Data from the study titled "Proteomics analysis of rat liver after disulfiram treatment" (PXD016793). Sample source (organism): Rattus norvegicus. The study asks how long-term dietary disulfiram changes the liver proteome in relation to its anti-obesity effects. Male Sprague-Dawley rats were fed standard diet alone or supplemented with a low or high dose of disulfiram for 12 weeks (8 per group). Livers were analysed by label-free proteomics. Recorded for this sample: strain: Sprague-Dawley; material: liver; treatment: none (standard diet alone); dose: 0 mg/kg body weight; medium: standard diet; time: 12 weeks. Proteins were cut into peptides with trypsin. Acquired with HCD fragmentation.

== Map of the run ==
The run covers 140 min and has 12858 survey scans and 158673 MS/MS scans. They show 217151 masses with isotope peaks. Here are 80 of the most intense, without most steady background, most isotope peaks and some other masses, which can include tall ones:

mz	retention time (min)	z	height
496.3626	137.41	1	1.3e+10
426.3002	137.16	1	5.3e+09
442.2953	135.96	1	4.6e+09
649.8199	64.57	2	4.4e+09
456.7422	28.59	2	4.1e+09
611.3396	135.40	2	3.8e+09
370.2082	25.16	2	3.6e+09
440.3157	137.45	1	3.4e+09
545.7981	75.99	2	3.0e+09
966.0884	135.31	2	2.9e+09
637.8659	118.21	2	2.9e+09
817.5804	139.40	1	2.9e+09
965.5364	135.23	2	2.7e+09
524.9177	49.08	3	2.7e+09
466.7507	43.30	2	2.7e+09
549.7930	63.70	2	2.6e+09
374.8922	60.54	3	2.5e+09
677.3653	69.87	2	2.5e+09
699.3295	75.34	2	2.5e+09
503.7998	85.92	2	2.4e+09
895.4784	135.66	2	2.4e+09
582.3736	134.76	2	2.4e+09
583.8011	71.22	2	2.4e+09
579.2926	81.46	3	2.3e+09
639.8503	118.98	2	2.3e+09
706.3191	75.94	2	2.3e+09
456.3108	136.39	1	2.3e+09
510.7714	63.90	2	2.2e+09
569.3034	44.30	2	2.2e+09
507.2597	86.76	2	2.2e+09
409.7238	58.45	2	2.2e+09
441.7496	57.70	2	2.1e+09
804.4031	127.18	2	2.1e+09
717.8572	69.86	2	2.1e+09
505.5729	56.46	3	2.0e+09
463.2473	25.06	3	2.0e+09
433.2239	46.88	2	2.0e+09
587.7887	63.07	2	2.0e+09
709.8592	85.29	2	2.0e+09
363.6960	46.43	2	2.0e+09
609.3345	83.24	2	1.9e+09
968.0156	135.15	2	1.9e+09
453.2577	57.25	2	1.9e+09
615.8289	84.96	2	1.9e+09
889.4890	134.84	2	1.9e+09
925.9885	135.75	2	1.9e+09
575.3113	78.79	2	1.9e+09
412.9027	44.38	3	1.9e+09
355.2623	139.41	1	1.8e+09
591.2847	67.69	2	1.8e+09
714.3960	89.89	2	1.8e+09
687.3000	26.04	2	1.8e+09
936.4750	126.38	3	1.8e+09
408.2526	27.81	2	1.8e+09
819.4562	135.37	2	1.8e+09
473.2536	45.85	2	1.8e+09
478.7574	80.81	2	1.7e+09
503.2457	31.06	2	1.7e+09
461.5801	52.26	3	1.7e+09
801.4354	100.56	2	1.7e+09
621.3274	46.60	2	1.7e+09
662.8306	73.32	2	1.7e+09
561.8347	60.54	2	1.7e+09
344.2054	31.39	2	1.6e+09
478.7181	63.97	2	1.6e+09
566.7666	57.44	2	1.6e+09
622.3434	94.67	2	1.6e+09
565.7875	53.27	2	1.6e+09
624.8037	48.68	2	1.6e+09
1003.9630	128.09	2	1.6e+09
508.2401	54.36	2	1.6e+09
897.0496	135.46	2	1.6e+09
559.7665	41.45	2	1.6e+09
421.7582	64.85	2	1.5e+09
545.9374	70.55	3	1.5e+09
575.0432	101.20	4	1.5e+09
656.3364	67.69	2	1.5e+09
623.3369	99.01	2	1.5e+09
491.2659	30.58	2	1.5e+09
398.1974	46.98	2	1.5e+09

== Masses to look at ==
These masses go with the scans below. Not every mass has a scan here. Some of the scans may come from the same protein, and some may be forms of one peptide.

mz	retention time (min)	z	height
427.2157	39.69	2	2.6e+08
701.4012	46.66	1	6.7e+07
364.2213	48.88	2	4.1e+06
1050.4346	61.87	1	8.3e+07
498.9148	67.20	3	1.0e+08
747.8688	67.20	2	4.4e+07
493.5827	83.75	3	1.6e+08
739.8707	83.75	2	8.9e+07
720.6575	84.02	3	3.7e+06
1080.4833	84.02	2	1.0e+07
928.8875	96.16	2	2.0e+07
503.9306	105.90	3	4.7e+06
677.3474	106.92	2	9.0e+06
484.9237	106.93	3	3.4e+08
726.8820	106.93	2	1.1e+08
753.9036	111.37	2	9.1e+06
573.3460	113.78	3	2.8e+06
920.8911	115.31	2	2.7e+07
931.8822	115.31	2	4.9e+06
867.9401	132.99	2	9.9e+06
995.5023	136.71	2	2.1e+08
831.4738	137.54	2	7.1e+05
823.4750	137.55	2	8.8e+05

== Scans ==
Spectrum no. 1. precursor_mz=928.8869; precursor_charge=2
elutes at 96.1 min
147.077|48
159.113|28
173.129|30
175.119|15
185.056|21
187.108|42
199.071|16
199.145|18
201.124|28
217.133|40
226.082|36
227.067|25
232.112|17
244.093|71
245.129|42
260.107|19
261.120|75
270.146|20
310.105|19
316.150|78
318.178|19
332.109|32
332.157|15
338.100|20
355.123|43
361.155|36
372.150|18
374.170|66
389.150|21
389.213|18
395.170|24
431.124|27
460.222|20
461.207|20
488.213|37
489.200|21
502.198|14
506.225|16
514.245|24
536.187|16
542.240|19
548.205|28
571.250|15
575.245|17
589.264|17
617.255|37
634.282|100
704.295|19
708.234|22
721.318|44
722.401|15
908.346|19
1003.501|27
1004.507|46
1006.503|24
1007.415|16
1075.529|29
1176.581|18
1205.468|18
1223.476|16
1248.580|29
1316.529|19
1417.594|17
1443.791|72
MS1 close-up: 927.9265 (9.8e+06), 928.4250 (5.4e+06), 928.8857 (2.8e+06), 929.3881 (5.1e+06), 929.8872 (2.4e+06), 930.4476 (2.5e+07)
Identified fragments: y1 at 147.077, a2 at 173.129, b2 at 201.124, y2-NH3 at 244.093, y2 at 261.120, internal VES at 316.150, b3 at 361.155, y3-H2O at 372.150, internal PFE at 374.170, internal C[Carbamidomethyl]VE at 389.150, b4 at 460.222, internal ESPF at 461.207, internal PFEN at 488.213, internal C[Carbamidomethyl]VEM[Oxidation] at 536.187, b5-H2O at 571.250, b5 at 589.264, y5-NH3 at 617.255, y5 at 634.282, y6-NH3 at 704.295, y6 at 721.318, b8 at 908.346, b9 at 1007.415, b11-H2O at 1205.468, b11 at 1223.476
Possible identities:
- TVC[Carbamidomethyl]VEM[Oxidation]GDVESPFENQ, 0.99

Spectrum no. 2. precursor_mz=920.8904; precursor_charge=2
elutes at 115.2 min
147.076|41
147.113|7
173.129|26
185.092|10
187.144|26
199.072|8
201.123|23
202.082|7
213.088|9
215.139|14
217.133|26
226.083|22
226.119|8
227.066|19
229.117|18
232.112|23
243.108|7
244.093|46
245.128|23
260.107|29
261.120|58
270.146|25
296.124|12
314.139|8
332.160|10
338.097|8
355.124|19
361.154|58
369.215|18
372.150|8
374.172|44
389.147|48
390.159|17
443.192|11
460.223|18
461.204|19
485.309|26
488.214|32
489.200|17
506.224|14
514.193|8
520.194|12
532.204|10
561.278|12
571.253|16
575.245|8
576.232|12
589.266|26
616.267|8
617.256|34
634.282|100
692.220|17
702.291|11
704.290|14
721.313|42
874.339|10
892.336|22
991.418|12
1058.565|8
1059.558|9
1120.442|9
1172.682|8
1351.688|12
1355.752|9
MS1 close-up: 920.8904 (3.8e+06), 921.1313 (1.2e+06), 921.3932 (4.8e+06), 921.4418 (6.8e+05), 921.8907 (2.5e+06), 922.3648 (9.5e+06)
Relative to scan 1, this peptide measures about 15.99 Da lighter. Shared peaks include scan 1's b2, b3, b4, b5, y1, y2, y5 and y6. Moved by the same mass: that scan's b9 to 991.418.
Identified fragments: y1 at 147.076, a2 at 173.129, internal SP at 185.092, b2 at 201.123, internal PF-CO at 217.133, internal VE at 229.117, internal VC[Carbamidomethyl]-CO at 232.112, y2-H2O at 243.108, y2-NH3 at 244.093, internal PF at 245.128, internal VC[Carbamidomethyl] at 260.107, y2 at 261.120, internal SPF at 332.160, b3 at 361.154, y3-H2O at 372.150, internal PFE at 374.172, internal C[Carbamidomethyl]VE at 389.147, y3 at 390.159, b4 at 460.223, internal ESPF at 461.204, internal VC[Carbamidomethyl]VE at 488.214, b5-H2O at 571.253, b5 at 589.266, y5-H2O at 616.267, y5-NH3 at 617.256, y5 at 634.282, b6-H2O at 702.291, y6-NH3 at 704.290, y6 at 721.313, b8-H2O at 874.339, b9 at 991.418
Possible identities:
- TVC[Carbamidomethyl]VEMGDVESPFENQ, 0.99

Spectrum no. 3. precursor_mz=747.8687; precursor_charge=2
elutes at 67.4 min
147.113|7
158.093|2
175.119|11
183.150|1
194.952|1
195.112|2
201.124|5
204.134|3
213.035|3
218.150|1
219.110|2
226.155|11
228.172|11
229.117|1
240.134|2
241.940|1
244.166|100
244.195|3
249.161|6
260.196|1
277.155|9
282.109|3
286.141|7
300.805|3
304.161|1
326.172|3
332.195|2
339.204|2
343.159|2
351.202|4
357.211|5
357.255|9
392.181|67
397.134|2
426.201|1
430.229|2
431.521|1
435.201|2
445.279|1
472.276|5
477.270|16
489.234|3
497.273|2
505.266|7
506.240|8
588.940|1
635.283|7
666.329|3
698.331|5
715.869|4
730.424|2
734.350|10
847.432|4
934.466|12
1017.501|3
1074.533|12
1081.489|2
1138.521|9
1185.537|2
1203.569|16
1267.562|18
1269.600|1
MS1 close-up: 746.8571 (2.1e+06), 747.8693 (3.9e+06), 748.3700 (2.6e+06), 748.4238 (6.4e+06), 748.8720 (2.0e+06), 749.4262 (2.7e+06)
Identified fragments: y1-NH3 at 158.093, y1 at 175.119, b2 at 228.172, y2 at 304.161, b3-H2O at 339.204, b3 at 357.211, y3 at 435.201, b5-CH4SO at 497.273, y4 at 506.240, y5 at 635.283, y12-CH4SO 2+ at 666.329, y12 2+ at 698.331, p-CH4SO 2+ at 715.869, y6 at 734.350, y7 at 847.432, y8 at 934.466, y9-CH4SO at 1017.501, y9 at 1081.489, y10 at 1138.521, y11-CH4SO at 1203.569, y11 at 1267.562
Possible identities:
- VKEGM[Oxidation]SIVEAMER, 0.99

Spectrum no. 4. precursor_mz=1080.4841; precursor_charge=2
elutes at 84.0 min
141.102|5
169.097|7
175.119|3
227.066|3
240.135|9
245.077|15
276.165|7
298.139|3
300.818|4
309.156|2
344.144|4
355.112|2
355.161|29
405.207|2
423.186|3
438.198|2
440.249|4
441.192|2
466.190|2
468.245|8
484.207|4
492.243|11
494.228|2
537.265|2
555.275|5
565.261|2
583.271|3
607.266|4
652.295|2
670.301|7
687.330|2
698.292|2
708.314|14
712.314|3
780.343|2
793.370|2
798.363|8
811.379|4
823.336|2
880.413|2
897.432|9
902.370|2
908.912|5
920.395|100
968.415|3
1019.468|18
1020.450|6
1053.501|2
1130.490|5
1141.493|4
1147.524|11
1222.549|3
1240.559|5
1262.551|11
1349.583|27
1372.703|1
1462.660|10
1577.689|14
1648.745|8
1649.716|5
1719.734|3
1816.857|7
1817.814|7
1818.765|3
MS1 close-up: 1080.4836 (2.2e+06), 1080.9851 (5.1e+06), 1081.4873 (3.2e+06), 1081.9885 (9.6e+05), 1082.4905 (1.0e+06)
Identified fragments: internal PA-CO at 141.102, internal PA at 169.097, y1 at 175.119, b2-H2O at 227.066, internal PAA at 240.135, b2 at 245.077, y2 at 276.165, b3 at 344.144, internal PAAD at 355.161, y3 at 405.207, b4-H2O at 423.186, b4 at 441.192, internal PAADL at 468.245, y4 at 492.243, b5-H2O at 494.228, a6 at 555.275, b6-H2O at 565.261, b6 at 583.271, y5 at 607.266, a7 at 670.301, b7 at 698.292, y6 at 708.314, y14-H2O 2+ at 780.343, b8-H2O at 793.370, b8 at 811.379, y7 at 823.336, b9-H2O at 880.413, y8-H2O at 902.370, y17 2+ at 908.912, y8 at 920.395, y9 at 1019.468, y10-NH3 at 1130.490, b11 at 1141.493, y10 at 1147.524, b12-H2O at 1222.549, b12 at 1240.559, y11 at 1262.551, y12 at 1349.583, y13 at 1462.660, y14 at 1577.689, y15 at 1648.745, y16 at 1719.734
Possible identities:
- EDVPAADLSDQVPDTDSETR, 0.99

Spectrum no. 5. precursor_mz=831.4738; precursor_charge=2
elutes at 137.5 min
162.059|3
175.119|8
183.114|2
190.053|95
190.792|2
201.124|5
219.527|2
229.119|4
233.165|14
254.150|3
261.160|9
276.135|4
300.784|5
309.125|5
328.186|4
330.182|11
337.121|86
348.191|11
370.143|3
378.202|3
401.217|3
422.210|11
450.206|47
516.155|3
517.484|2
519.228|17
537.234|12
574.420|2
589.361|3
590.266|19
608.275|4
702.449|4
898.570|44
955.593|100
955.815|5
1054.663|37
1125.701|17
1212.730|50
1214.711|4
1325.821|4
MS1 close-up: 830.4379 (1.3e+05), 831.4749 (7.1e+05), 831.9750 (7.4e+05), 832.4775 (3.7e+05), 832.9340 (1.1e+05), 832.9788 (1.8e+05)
Identified fragments: a1 at 162.059, y1 at 175.119, internal LS-H2O at 183.114, b1 at 190.053, internal LS at 201.124, internal FL-CO at 233.165, internal VGP at 254.150, internal FL at 261.160, a2 at 309.125, internal FLS-H2O at 330.182, b2 at 337.121, internal FLS at 348.191, a3 at 422.210, b3 at 450.206, b4-H2O at 519.228, b4 at 537.234, y5 at 589.361, b5-H2O at 590.266, b5 at 608.275, y6 at 702.449, y8 at 898.570, y9 at 955.593, y10 at 1054.663, y11 at 1125.701, y12 at 1212.730, y13 at 1325.821
Possible identities:
- [Acetyl]-M[Oxidation]FLSAVGPVLTSLLR, 0.90

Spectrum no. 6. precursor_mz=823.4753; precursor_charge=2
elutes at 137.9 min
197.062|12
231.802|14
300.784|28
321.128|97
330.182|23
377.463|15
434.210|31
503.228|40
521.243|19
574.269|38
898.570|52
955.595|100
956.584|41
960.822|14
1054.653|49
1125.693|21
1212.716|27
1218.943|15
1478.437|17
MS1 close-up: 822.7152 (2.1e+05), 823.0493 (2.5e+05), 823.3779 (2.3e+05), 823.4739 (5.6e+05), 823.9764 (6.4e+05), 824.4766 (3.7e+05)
Against scan 5, this peptide measures about 16.00 Da lighter. The peaks in common include scan 5's y8, y9, y10, y11 and y12. Shifted by that mass: scan 5's b2 to 321.128, b3 to 434.210, b4 to 521.243.
Identified fragments: b2 at 321.128, b3 at 434.210, b4-H2O at 503.228, b4 at 521.243, b5-H2O at 574.269, y8 at 898.570, y9 at 955.595, y10 at 1054.653, y11 at 1125.693, y12 at 1212.716
Possible identities:
- [Acetyl]-MFLSAVGPVLTSLLR, 0.90

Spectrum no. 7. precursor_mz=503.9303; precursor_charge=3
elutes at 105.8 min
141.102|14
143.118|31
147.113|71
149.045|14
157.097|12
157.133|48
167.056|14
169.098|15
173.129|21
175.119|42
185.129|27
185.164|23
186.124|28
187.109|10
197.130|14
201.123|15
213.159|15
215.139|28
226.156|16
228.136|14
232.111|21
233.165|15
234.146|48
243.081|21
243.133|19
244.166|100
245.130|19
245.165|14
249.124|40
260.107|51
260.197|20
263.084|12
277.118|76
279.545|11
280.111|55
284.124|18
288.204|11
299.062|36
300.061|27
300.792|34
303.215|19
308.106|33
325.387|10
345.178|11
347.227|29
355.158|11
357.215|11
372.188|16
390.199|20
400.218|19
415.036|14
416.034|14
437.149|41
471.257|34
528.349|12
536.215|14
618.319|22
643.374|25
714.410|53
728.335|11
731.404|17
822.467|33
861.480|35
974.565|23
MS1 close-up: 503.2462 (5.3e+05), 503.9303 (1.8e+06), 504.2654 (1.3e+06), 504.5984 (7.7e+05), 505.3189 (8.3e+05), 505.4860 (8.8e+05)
Identified fragments: y1 at 147.113, y2-H2O at 226.156, a2 at 232.111, y2 at 244.166, b2 at 260.107, internal ADK[Carbamidomethyl] at 372.188, internal FEL at 390.199, internal DK[Carbamidomethyl]V at 400.218, internal C[Carbamidomethyl]FE at 437.149, internal ADK[Carbamidomethyl]V at 471.257, y4 at 528.349, b4 at 536.215, y5 at 643.374, y6 at 714.410, y7 at 861.480, y8 at 974.565
Possible identities:
- VC[Carbamidomethyl]FELFADK[Carbamidomethyl]VPK, 0.75
- other, 0.25

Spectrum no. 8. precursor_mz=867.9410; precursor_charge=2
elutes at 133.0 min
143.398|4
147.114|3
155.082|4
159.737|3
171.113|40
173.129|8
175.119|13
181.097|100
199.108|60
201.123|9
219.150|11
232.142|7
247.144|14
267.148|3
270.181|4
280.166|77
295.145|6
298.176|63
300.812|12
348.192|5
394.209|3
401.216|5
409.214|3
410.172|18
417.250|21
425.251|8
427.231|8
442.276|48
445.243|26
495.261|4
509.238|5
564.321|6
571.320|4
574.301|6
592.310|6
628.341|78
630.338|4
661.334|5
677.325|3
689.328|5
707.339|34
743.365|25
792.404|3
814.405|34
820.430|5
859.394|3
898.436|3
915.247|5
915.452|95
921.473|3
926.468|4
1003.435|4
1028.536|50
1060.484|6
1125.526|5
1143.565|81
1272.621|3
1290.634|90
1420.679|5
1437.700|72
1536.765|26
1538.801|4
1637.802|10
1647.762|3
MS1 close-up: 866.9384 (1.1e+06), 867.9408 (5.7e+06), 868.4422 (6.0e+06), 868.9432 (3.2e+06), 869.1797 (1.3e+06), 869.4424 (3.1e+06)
Identified fragments: a2 at 171.113, internal TV-CO at 173.129, y1 at 175.119, b2-H2O at 181.097, b2 at 199.108, internal TV at 201.123, internal VF-CO at 219.150, y2 at 232.142, internal VF at 247.144, internal FF-CO at 267.148, a3 at 270.181, b3-H2O at 280.166, internal FF at 295.145, b3 at 298.176, internal TVF at 348.192, internal VFF at 394.209, internal FFD at 410.172, a4 at 417.250, y4-NH3 at 425.251, b4-H2O at 427.231, y4 at 442.276, b4 at 445.243, internal TVFF at 495.261, internal VFFD at 509.238, a5 at 564.321, y5 at 571.320, b5-H2O at 574.301, b5 at 592.310, y6 at 628.341, b6-H2O at 689.328, b6 at 707.339, y7 at 743.365, y8 at 814.405, b7 at 820.430, y9 at 915.452, b8 at 921.473, y10 at 1028.536, y11 at 1143.565, y12-H2O at 1272.621, y12 at 1290.634, y13-NH3 at 1420.679, y13 at 1437.700, y14 at 1536.765, y15 at 1637.802
Possible identities:
- PTVFFDITADGEPLGR, 0.99

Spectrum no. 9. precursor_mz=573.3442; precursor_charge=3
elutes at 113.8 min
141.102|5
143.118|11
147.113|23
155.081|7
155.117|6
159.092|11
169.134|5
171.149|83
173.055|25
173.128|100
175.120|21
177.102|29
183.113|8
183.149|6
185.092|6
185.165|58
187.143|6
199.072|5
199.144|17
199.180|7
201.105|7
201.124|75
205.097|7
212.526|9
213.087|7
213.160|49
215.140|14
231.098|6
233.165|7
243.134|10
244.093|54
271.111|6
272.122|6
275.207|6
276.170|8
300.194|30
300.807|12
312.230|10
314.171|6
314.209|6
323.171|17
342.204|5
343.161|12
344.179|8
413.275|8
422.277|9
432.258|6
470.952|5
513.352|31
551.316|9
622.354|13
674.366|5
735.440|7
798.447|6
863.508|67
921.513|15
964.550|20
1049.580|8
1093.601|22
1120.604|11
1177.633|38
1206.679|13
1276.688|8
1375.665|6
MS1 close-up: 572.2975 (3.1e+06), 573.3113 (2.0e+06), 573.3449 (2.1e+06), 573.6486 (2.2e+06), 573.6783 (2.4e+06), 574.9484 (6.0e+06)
Identified fragments: a2 at 173.128, y1 at 175.120, b2-H2O at 183.113, b2 at 201.124, b3 at 300.194, internal VVI at 312.230, internal VIE at 342.204, internal IET at 344.179, b4 at 413.275, y8 2+ at 432.258, y4 at 513.352, y8 at 863.508, y9 at 964.550, b10 at 1049.580, y10 at 1093.601, y11 at 1206.679
Possible identities:
- TVVIVIETPD[Dehydrated]GVPIKR, 0.85
- other, 0.15

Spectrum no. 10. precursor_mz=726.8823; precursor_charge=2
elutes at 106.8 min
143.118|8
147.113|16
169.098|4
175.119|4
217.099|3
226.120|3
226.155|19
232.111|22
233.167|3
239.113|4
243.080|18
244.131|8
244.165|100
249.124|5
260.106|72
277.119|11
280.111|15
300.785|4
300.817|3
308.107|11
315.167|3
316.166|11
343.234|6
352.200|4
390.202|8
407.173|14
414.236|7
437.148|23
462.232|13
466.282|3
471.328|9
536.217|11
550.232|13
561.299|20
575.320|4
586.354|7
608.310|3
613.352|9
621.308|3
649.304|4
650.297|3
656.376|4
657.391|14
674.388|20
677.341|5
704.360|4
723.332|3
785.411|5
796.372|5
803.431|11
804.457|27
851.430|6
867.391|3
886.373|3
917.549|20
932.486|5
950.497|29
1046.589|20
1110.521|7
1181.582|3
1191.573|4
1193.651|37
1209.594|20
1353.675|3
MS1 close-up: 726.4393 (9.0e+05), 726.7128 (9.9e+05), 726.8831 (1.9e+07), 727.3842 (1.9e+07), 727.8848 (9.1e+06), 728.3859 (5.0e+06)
Identified fragments: y1 at 147.113, y2-H2O at 226.155, a2 at 232.111, y2 at 244.165, internal FE-CO at 249.124, b2 at 260.106, internal FE at 277.119, internal C[Carbamidomethyl]F-CO at 280.111, internal C[Carbamidomethyl]F at 308.107, internal ADK at 315.167, y3 at 343.234, internal FEL at 390.202, b3 at 407.173, internal ADKV at 414.236, internal C[Carbamidomethyl]FE at 437.148, internal FADK at 462.232, y4 at 471.328, b4 at 536.217, internal C[Carbamidomethyl]FEL at 550.232, y5 at 586.354, a5 at 621.308, b5 at 649.304, y6 at 657.391, y11 2+ at 677.341, b6 at 796.372, y7 at 804.457, b7 at 867.391, y8 at 917.549, y9 at 1046.589, b9 at 1110.521, b10-H2O at 1191.573, y10 at 1193.651, b10 at 1209.594, y11 at 1353.675
Possible identities:
- VC[Carbamidomethyl]FELFADKVPK, 0.99

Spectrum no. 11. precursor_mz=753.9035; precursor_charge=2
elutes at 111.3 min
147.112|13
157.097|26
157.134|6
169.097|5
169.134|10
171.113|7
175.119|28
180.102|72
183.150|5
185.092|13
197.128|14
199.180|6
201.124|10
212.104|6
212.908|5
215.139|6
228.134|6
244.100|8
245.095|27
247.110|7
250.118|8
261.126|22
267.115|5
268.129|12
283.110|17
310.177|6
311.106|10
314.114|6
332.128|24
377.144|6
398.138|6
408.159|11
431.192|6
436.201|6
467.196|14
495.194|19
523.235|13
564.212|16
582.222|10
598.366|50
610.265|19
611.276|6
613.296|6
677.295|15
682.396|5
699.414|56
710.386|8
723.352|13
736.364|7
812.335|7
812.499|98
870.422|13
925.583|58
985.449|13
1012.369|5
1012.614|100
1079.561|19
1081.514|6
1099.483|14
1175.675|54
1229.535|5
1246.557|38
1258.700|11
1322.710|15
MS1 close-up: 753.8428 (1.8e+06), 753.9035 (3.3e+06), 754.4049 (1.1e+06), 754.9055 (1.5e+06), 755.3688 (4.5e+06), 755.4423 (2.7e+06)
Identified fragments: a2 at 157.097, y1 at 175.119, b2 at 185.092, internal IT-H2O at 197.128, internal SI at 201.124, internal PN at 212.104, internal IT at 215.139, internal PM[Oxidation] at 245.095, b3-CH4SO at 268.129, internal M[Oxidation]Y-CO at 283.110, internal M[Oxidation]Y at 311.106, b3-H2O at 314.114, b3 at 332.128, internal M[Oxidation]YS at 398.138, internal PM[Oxidation]Y at 408.159, b4-CH4SO at 431.192, a4 at 467.196, b4 at 495.194, b5-H2O at 564.212, b5 at 582.222, y5 at 598.366, b6-H2O at 677.295, y6 at 699.414, y12 2+ at 710.386, y7 at 812.499, y8 at 925.583, y9 at 1012.614, y10 at 1175.675, y11 at 1322.710
Possible identities:
- SPM[Oxidation]YSIITPNVLR, 0.99

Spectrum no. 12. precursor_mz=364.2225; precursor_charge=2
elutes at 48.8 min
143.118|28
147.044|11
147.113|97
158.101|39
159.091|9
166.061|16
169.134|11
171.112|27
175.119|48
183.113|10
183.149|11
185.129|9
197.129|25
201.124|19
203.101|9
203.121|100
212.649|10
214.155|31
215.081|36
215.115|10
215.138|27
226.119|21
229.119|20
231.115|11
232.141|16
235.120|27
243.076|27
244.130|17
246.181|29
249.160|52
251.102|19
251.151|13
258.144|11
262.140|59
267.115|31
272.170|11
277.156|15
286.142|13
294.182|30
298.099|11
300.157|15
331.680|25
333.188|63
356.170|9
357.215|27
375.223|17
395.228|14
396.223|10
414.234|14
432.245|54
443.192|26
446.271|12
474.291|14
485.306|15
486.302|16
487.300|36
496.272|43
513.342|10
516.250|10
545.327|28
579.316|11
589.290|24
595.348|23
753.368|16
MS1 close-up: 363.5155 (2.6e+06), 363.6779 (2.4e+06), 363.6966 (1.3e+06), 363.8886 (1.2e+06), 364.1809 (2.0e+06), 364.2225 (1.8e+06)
Identified fragments: no assignments
Possible identities: none found

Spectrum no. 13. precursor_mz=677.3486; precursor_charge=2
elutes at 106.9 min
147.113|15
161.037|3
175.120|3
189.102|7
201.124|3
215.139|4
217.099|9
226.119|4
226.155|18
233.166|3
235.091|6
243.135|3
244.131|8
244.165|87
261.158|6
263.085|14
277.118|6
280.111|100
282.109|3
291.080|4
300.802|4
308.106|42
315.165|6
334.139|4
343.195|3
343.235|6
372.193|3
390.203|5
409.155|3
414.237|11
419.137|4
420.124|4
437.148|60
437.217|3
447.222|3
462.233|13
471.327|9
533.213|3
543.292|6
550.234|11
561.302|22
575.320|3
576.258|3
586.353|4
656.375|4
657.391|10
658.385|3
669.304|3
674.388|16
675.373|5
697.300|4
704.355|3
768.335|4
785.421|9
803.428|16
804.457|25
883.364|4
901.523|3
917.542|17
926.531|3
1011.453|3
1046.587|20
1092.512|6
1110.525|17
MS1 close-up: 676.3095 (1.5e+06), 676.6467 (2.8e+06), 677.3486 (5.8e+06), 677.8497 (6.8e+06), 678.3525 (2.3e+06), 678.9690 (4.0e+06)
Against scan 10, this peptide measures about 99.07 Da lighter. The two peak together, so the shorter may have broken off the longer in the ion source. Shared peaks include scan 10's y2, y3, y4, y5, y6, y7, y8 and y9. Moved by the same mass: scan 10's b3 to 308.106 (b2 here), b4 to 437.148 (b3 here), b5 to 550.234 (b4 here), b6 to 697.300 (b5 here), b7 to 768.335 (b6 here).
Identified fragments: y1 at 147.113, internal EL-CO at 215.139, y2-H2O at 226.155, internal LF-CO at 233.166, internal EL at 243.135, internal DK at 244.131, y2 at 244.165, internal LF at 261.158, internal FE at 277.118, a2 at 280.111, b2 at 308.106, internal ADK at 315.165, internal FAD at 334.139, internal DKV at 343.195, y3 at 343.235, internal FEL-H2O at 372.193, internal FEL at 390.203, a3 at 409.155, internal ADKV at 414.237, b3-H2O at 419.137, b3 at 437.148, internal LFAD at 447.222, internal FADK at 462.233, y4 at 471.327, b4 at 550.234, y5 at 586.353, y6 at 657.391, a5 at 669.304, b5 at 697.300, b6 at 768.335, y7 at 804.457, b7 at 883.364, y8 at 917.542, b8 at 1011.453, y9 at 1046.587, b9-H2O at 1092.512, b9 at 1110.525
Possible identities:
- C[Carbamidomethyl]FELFADKVPK, 0.99

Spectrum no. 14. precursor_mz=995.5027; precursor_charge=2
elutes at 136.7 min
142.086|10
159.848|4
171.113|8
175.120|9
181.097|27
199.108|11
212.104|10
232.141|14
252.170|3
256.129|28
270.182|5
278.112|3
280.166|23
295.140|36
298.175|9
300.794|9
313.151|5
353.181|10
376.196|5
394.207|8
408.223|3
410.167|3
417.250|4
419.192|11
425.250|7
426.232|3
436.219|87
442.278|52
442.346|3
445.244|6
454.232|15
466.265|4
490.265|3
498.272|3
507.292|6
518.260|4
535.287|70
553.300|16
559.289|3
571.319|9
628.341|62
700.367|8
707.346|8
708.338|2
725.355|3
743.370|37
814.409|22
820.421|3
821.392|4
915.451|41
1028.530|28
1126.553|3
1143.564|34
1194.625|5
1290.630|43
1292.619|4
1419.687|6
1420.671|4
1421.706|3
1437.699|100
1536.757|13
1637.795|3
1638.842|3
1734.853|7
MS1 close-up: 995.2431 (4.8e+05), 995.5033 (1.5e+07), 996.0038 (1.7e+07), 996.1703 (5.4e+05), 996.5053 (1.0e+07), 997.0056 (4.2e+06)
Against scan 8, this peptide measures about 255.12 Da heavier. The peaks in common include scan 8's y7, y8, y9, y10, y11, y12, y13 and y14. Moved by the same mass: scan 8's b2 to 454.232 (b4 here), b3 to 553.300 (b5 here), b4 to 700.367 (b6 here).
Identified fragments: b1 at 142.086, internal LG at 171.113, y1 at 175.120, internal PT-H2O at 181.097, internal PT at 199.108, internal NP at 212.104, y2 at 232.141, b2 at 256.129, internal PTV-H2O at 280.166, internal NPT-H2O at 295.140, internal PTV at 298.175, internal NPT at 313.151, b3 at 353.181, y4-NH3 at 425.250, a4 at 426.232, b4-H2O at 436.219, y4 at 442.278, internal PTVF at 445.244, b4 at 454.232, b5-H2O at 535.287, b5 at 553.300, y5 at 571.319, y6 at 628.341, b6 at 700.367, y7-H2O at 725.355, y7 at 743.370, y8 at 814.409, y9 at 915.451, y10 at 1028.530, y11-NH3 at 1126.553, y11 at 1143.564, y12 at 1290.630, b13 at 1419.687, y13-NH3 at 1420.671, y13 at 1437.699, y14 at 1536.757, y16 at 1734.853
Possible identities:
- [Acetyl]-VNPTVFFDITADGEPLGR, 0.99

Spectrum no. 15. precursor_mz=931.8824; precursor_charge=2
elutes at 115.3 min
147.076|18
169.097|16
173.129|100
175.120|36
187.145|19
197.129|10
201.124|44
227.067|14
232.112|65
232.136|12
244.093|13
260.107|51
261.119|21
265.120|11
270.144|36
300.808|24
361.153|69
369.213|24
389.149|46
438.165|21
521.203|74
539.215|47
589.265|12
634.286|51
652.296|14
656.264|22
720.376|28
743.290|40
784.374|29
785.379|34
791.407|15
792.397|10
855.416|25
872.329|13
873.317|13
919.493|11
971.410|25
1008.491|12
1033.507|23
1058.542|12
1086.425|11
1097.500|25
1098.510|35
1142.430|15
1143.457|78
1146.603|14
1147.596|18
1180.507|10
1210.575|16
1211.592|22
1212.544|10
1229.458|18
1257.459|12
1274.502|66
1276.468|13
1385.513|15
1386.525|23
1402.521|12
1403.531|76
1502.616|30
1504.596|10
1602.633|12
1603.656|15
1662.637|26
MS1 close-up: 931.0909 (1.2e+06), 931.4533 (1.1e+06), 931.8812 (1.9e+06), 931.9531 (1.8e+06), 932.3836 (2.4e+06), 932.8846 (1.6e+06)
Relative to scan 2, the neutral mass is about 21.98 Da heavier. Recurring here: scan 2's b2, b3, b5, y1, y2 and y5.
Identified fragments: y1 at 147.076, a2 at 173.129, b2 at 201.124, internal VC[Carbamidomethyl]-CO at 232.112, y2-NH3 at 244.093, internal VC[Carbamidomethyl] at 260.107, y2 at 261.119, b3 at 361.153, internal C[Carbamidomethyl]VE at 389.149, b5 at 589.265, y5 at 634.286, y7 at 872.329, y8 at 971.410, y9 at 1086.425, b10 at 1142.430, y10 at 1143.457, b11 at 1229.458, y11-NH3 at 1257.459, y11 at 1274.502, y12-H2O at 1385.513, y12-NH3 at 1386.525, y12 at 1403.531, y13 at 1502.616, b14 at 1602.633, y14 at 1662.637
Possible identities:
- TVC[Carbamidomethyl]VEMGDVESPFENQ with a sodium ion in place of a proton (+21.982 Da) (unlocalised), 0.90

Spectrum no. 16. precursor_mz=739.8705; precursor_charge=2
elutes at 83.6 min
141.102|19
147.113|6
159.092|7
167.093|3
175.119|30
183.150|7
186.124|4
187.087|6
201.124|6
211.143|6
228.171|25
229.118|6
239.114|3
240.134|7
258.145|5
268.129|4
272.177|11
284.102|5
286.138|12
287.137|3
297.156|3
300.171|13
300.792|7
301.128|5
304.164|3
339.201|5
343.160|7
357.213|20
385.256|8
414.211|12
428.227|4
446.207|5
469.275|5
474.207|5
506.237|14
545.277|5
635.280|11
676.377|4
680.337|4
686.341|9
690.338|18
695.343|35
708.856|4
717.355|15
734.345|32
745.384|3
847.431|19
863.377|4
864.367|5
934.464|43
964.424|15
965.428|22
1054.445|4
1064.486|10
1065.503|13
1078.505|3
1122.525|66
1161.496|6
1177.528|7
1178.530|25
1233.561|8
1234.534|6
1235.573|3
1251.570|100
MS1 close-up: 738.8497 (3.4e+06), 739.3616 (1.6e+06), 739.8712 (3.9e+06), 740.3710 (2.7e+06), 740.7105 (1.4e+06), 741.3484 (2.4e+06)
Compared with scan 3, the neutral mass is about 16.00 Da lighter. Shared peaks include scan 3's b3, y1, y2, y4, y5, y6, y7 and y8. Shifted by that mass, divided by the ion's charge: that scan's y9 to 1065.503, y10 to 1122.525, y11 to 1251.570, y12 2+ to 690.338.
Identified fragments: y1 at 175.119, internal SI at 201.124, b2-NH3 at 211.143, b2 at 228.171, internal VE at 229.118, internal KE-H2O at 240.134, internal KE at 258.145, y2-NH3 at 287.137, y2 at 304.164, b3-H2O at 339.201, b3 at 357.213, internal KEGM at 446.207, y4 at 506.237, b5 at 545.277, y5 at 635.280, y12 2+ at 690.338, y6 at 734.345, b7 at 745.384, y7 at 847.431, y8 at 934.464, y9 at 1065.503, y10 at 1122.525, y11-H2O at 1233.561, y11-NH3 at 1234.534, y11 at 1251.570
Possible identities:
- VKEGMSIVEAMER, 0.99

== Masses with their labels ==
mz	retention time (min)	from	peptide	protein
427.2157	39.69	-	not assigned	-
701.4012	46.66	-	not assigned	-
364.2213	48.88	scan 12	not assigned	-
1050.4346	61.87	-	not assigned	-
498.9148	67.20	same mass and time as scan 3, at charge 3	VKEGM[Oxidation]SIVEAMER	Ppia
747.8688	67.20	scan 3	VKEGM[Oxidation]SIVEAMER	Ppia
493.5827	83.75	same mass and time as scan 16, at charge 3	VKEGMSIVEAMER	Ppia
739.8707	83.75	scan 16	VKEGMSIVEAMER	Ppia
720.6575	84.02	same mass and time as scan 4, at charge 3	EDVPAADLSDQVPDTDSETR	a variant or close relative of C3
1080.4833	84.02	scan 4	EDVPAADLSDQVPDTDSETR	a variant or close relative of C3
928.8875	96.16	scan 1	TVC[Carbamidomethyl]VEM[Oxidation]GDVESPFENQ	Aldh9a1
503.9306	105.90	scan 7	VC[Carbamidomethyl]FELFADK[Carbamidomethyl]VPK (uncertain)	Ppia, if the peptide is right
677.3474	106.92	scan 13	C[Carbamidomethyl]FELFADKVPK	Ppia
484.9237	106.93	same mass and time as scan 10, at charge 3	VC[Carbamidomethyl]FELFADKVPK	Ppia
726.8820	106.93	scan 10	VC[Carbamidomethyl]FELFADKVPK	Ppia
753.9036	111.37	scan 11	SPM[Oxidation]YSIITPNVLR	C3
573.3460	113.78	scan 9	TVVIVIETPD[Dehydrated]GVPIKR	C3
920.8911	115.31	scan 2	TVC[Carbamidomethyl]VEMGDVESPFENQ	Aldh9a1
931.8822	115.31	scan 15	TVC[Carbamidomethyl]VEMGDVESPFENQ plus a sodium ion in place of a proton (+21.982 Da), site not determined	Aldh9a1
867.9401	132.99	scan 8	PTVFFDITADGEPLGR	Ppia
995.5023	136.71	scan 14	[Acetyl]-VNPTVFFDITADGEPLGR	Ppia
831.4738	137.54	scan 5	[Acetyl]-M[Oxidation]FLSAVGPVLTSLLR	Aldh9a1
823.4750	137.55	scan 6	[Acetyl]-MFLSAVGPVLTSLLR	Aldh9a1

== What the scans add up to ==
- Scans 1, 2, 5, 6 and 15: 2 peptides of 4-trimethylaminobutyraldehyde dehydrogenase (Aldh9a1, A0A0G2JSI1). These scans cover residues 1-15 and 506-521 of its 521 residues.
- Scans 3, 8, 10, 13, 14 and 16: 5 peptides of Peptidyl-prolyl cis-trans isomerase A (Ppia, P10111). These scans cover residues 2-31 and 132-144 of its 164 residues. Scan 7 may belong here too.
- Scans 4, 9 and 11: 3 peptides of Complement C3 (C3, P01026) or of its close relatives.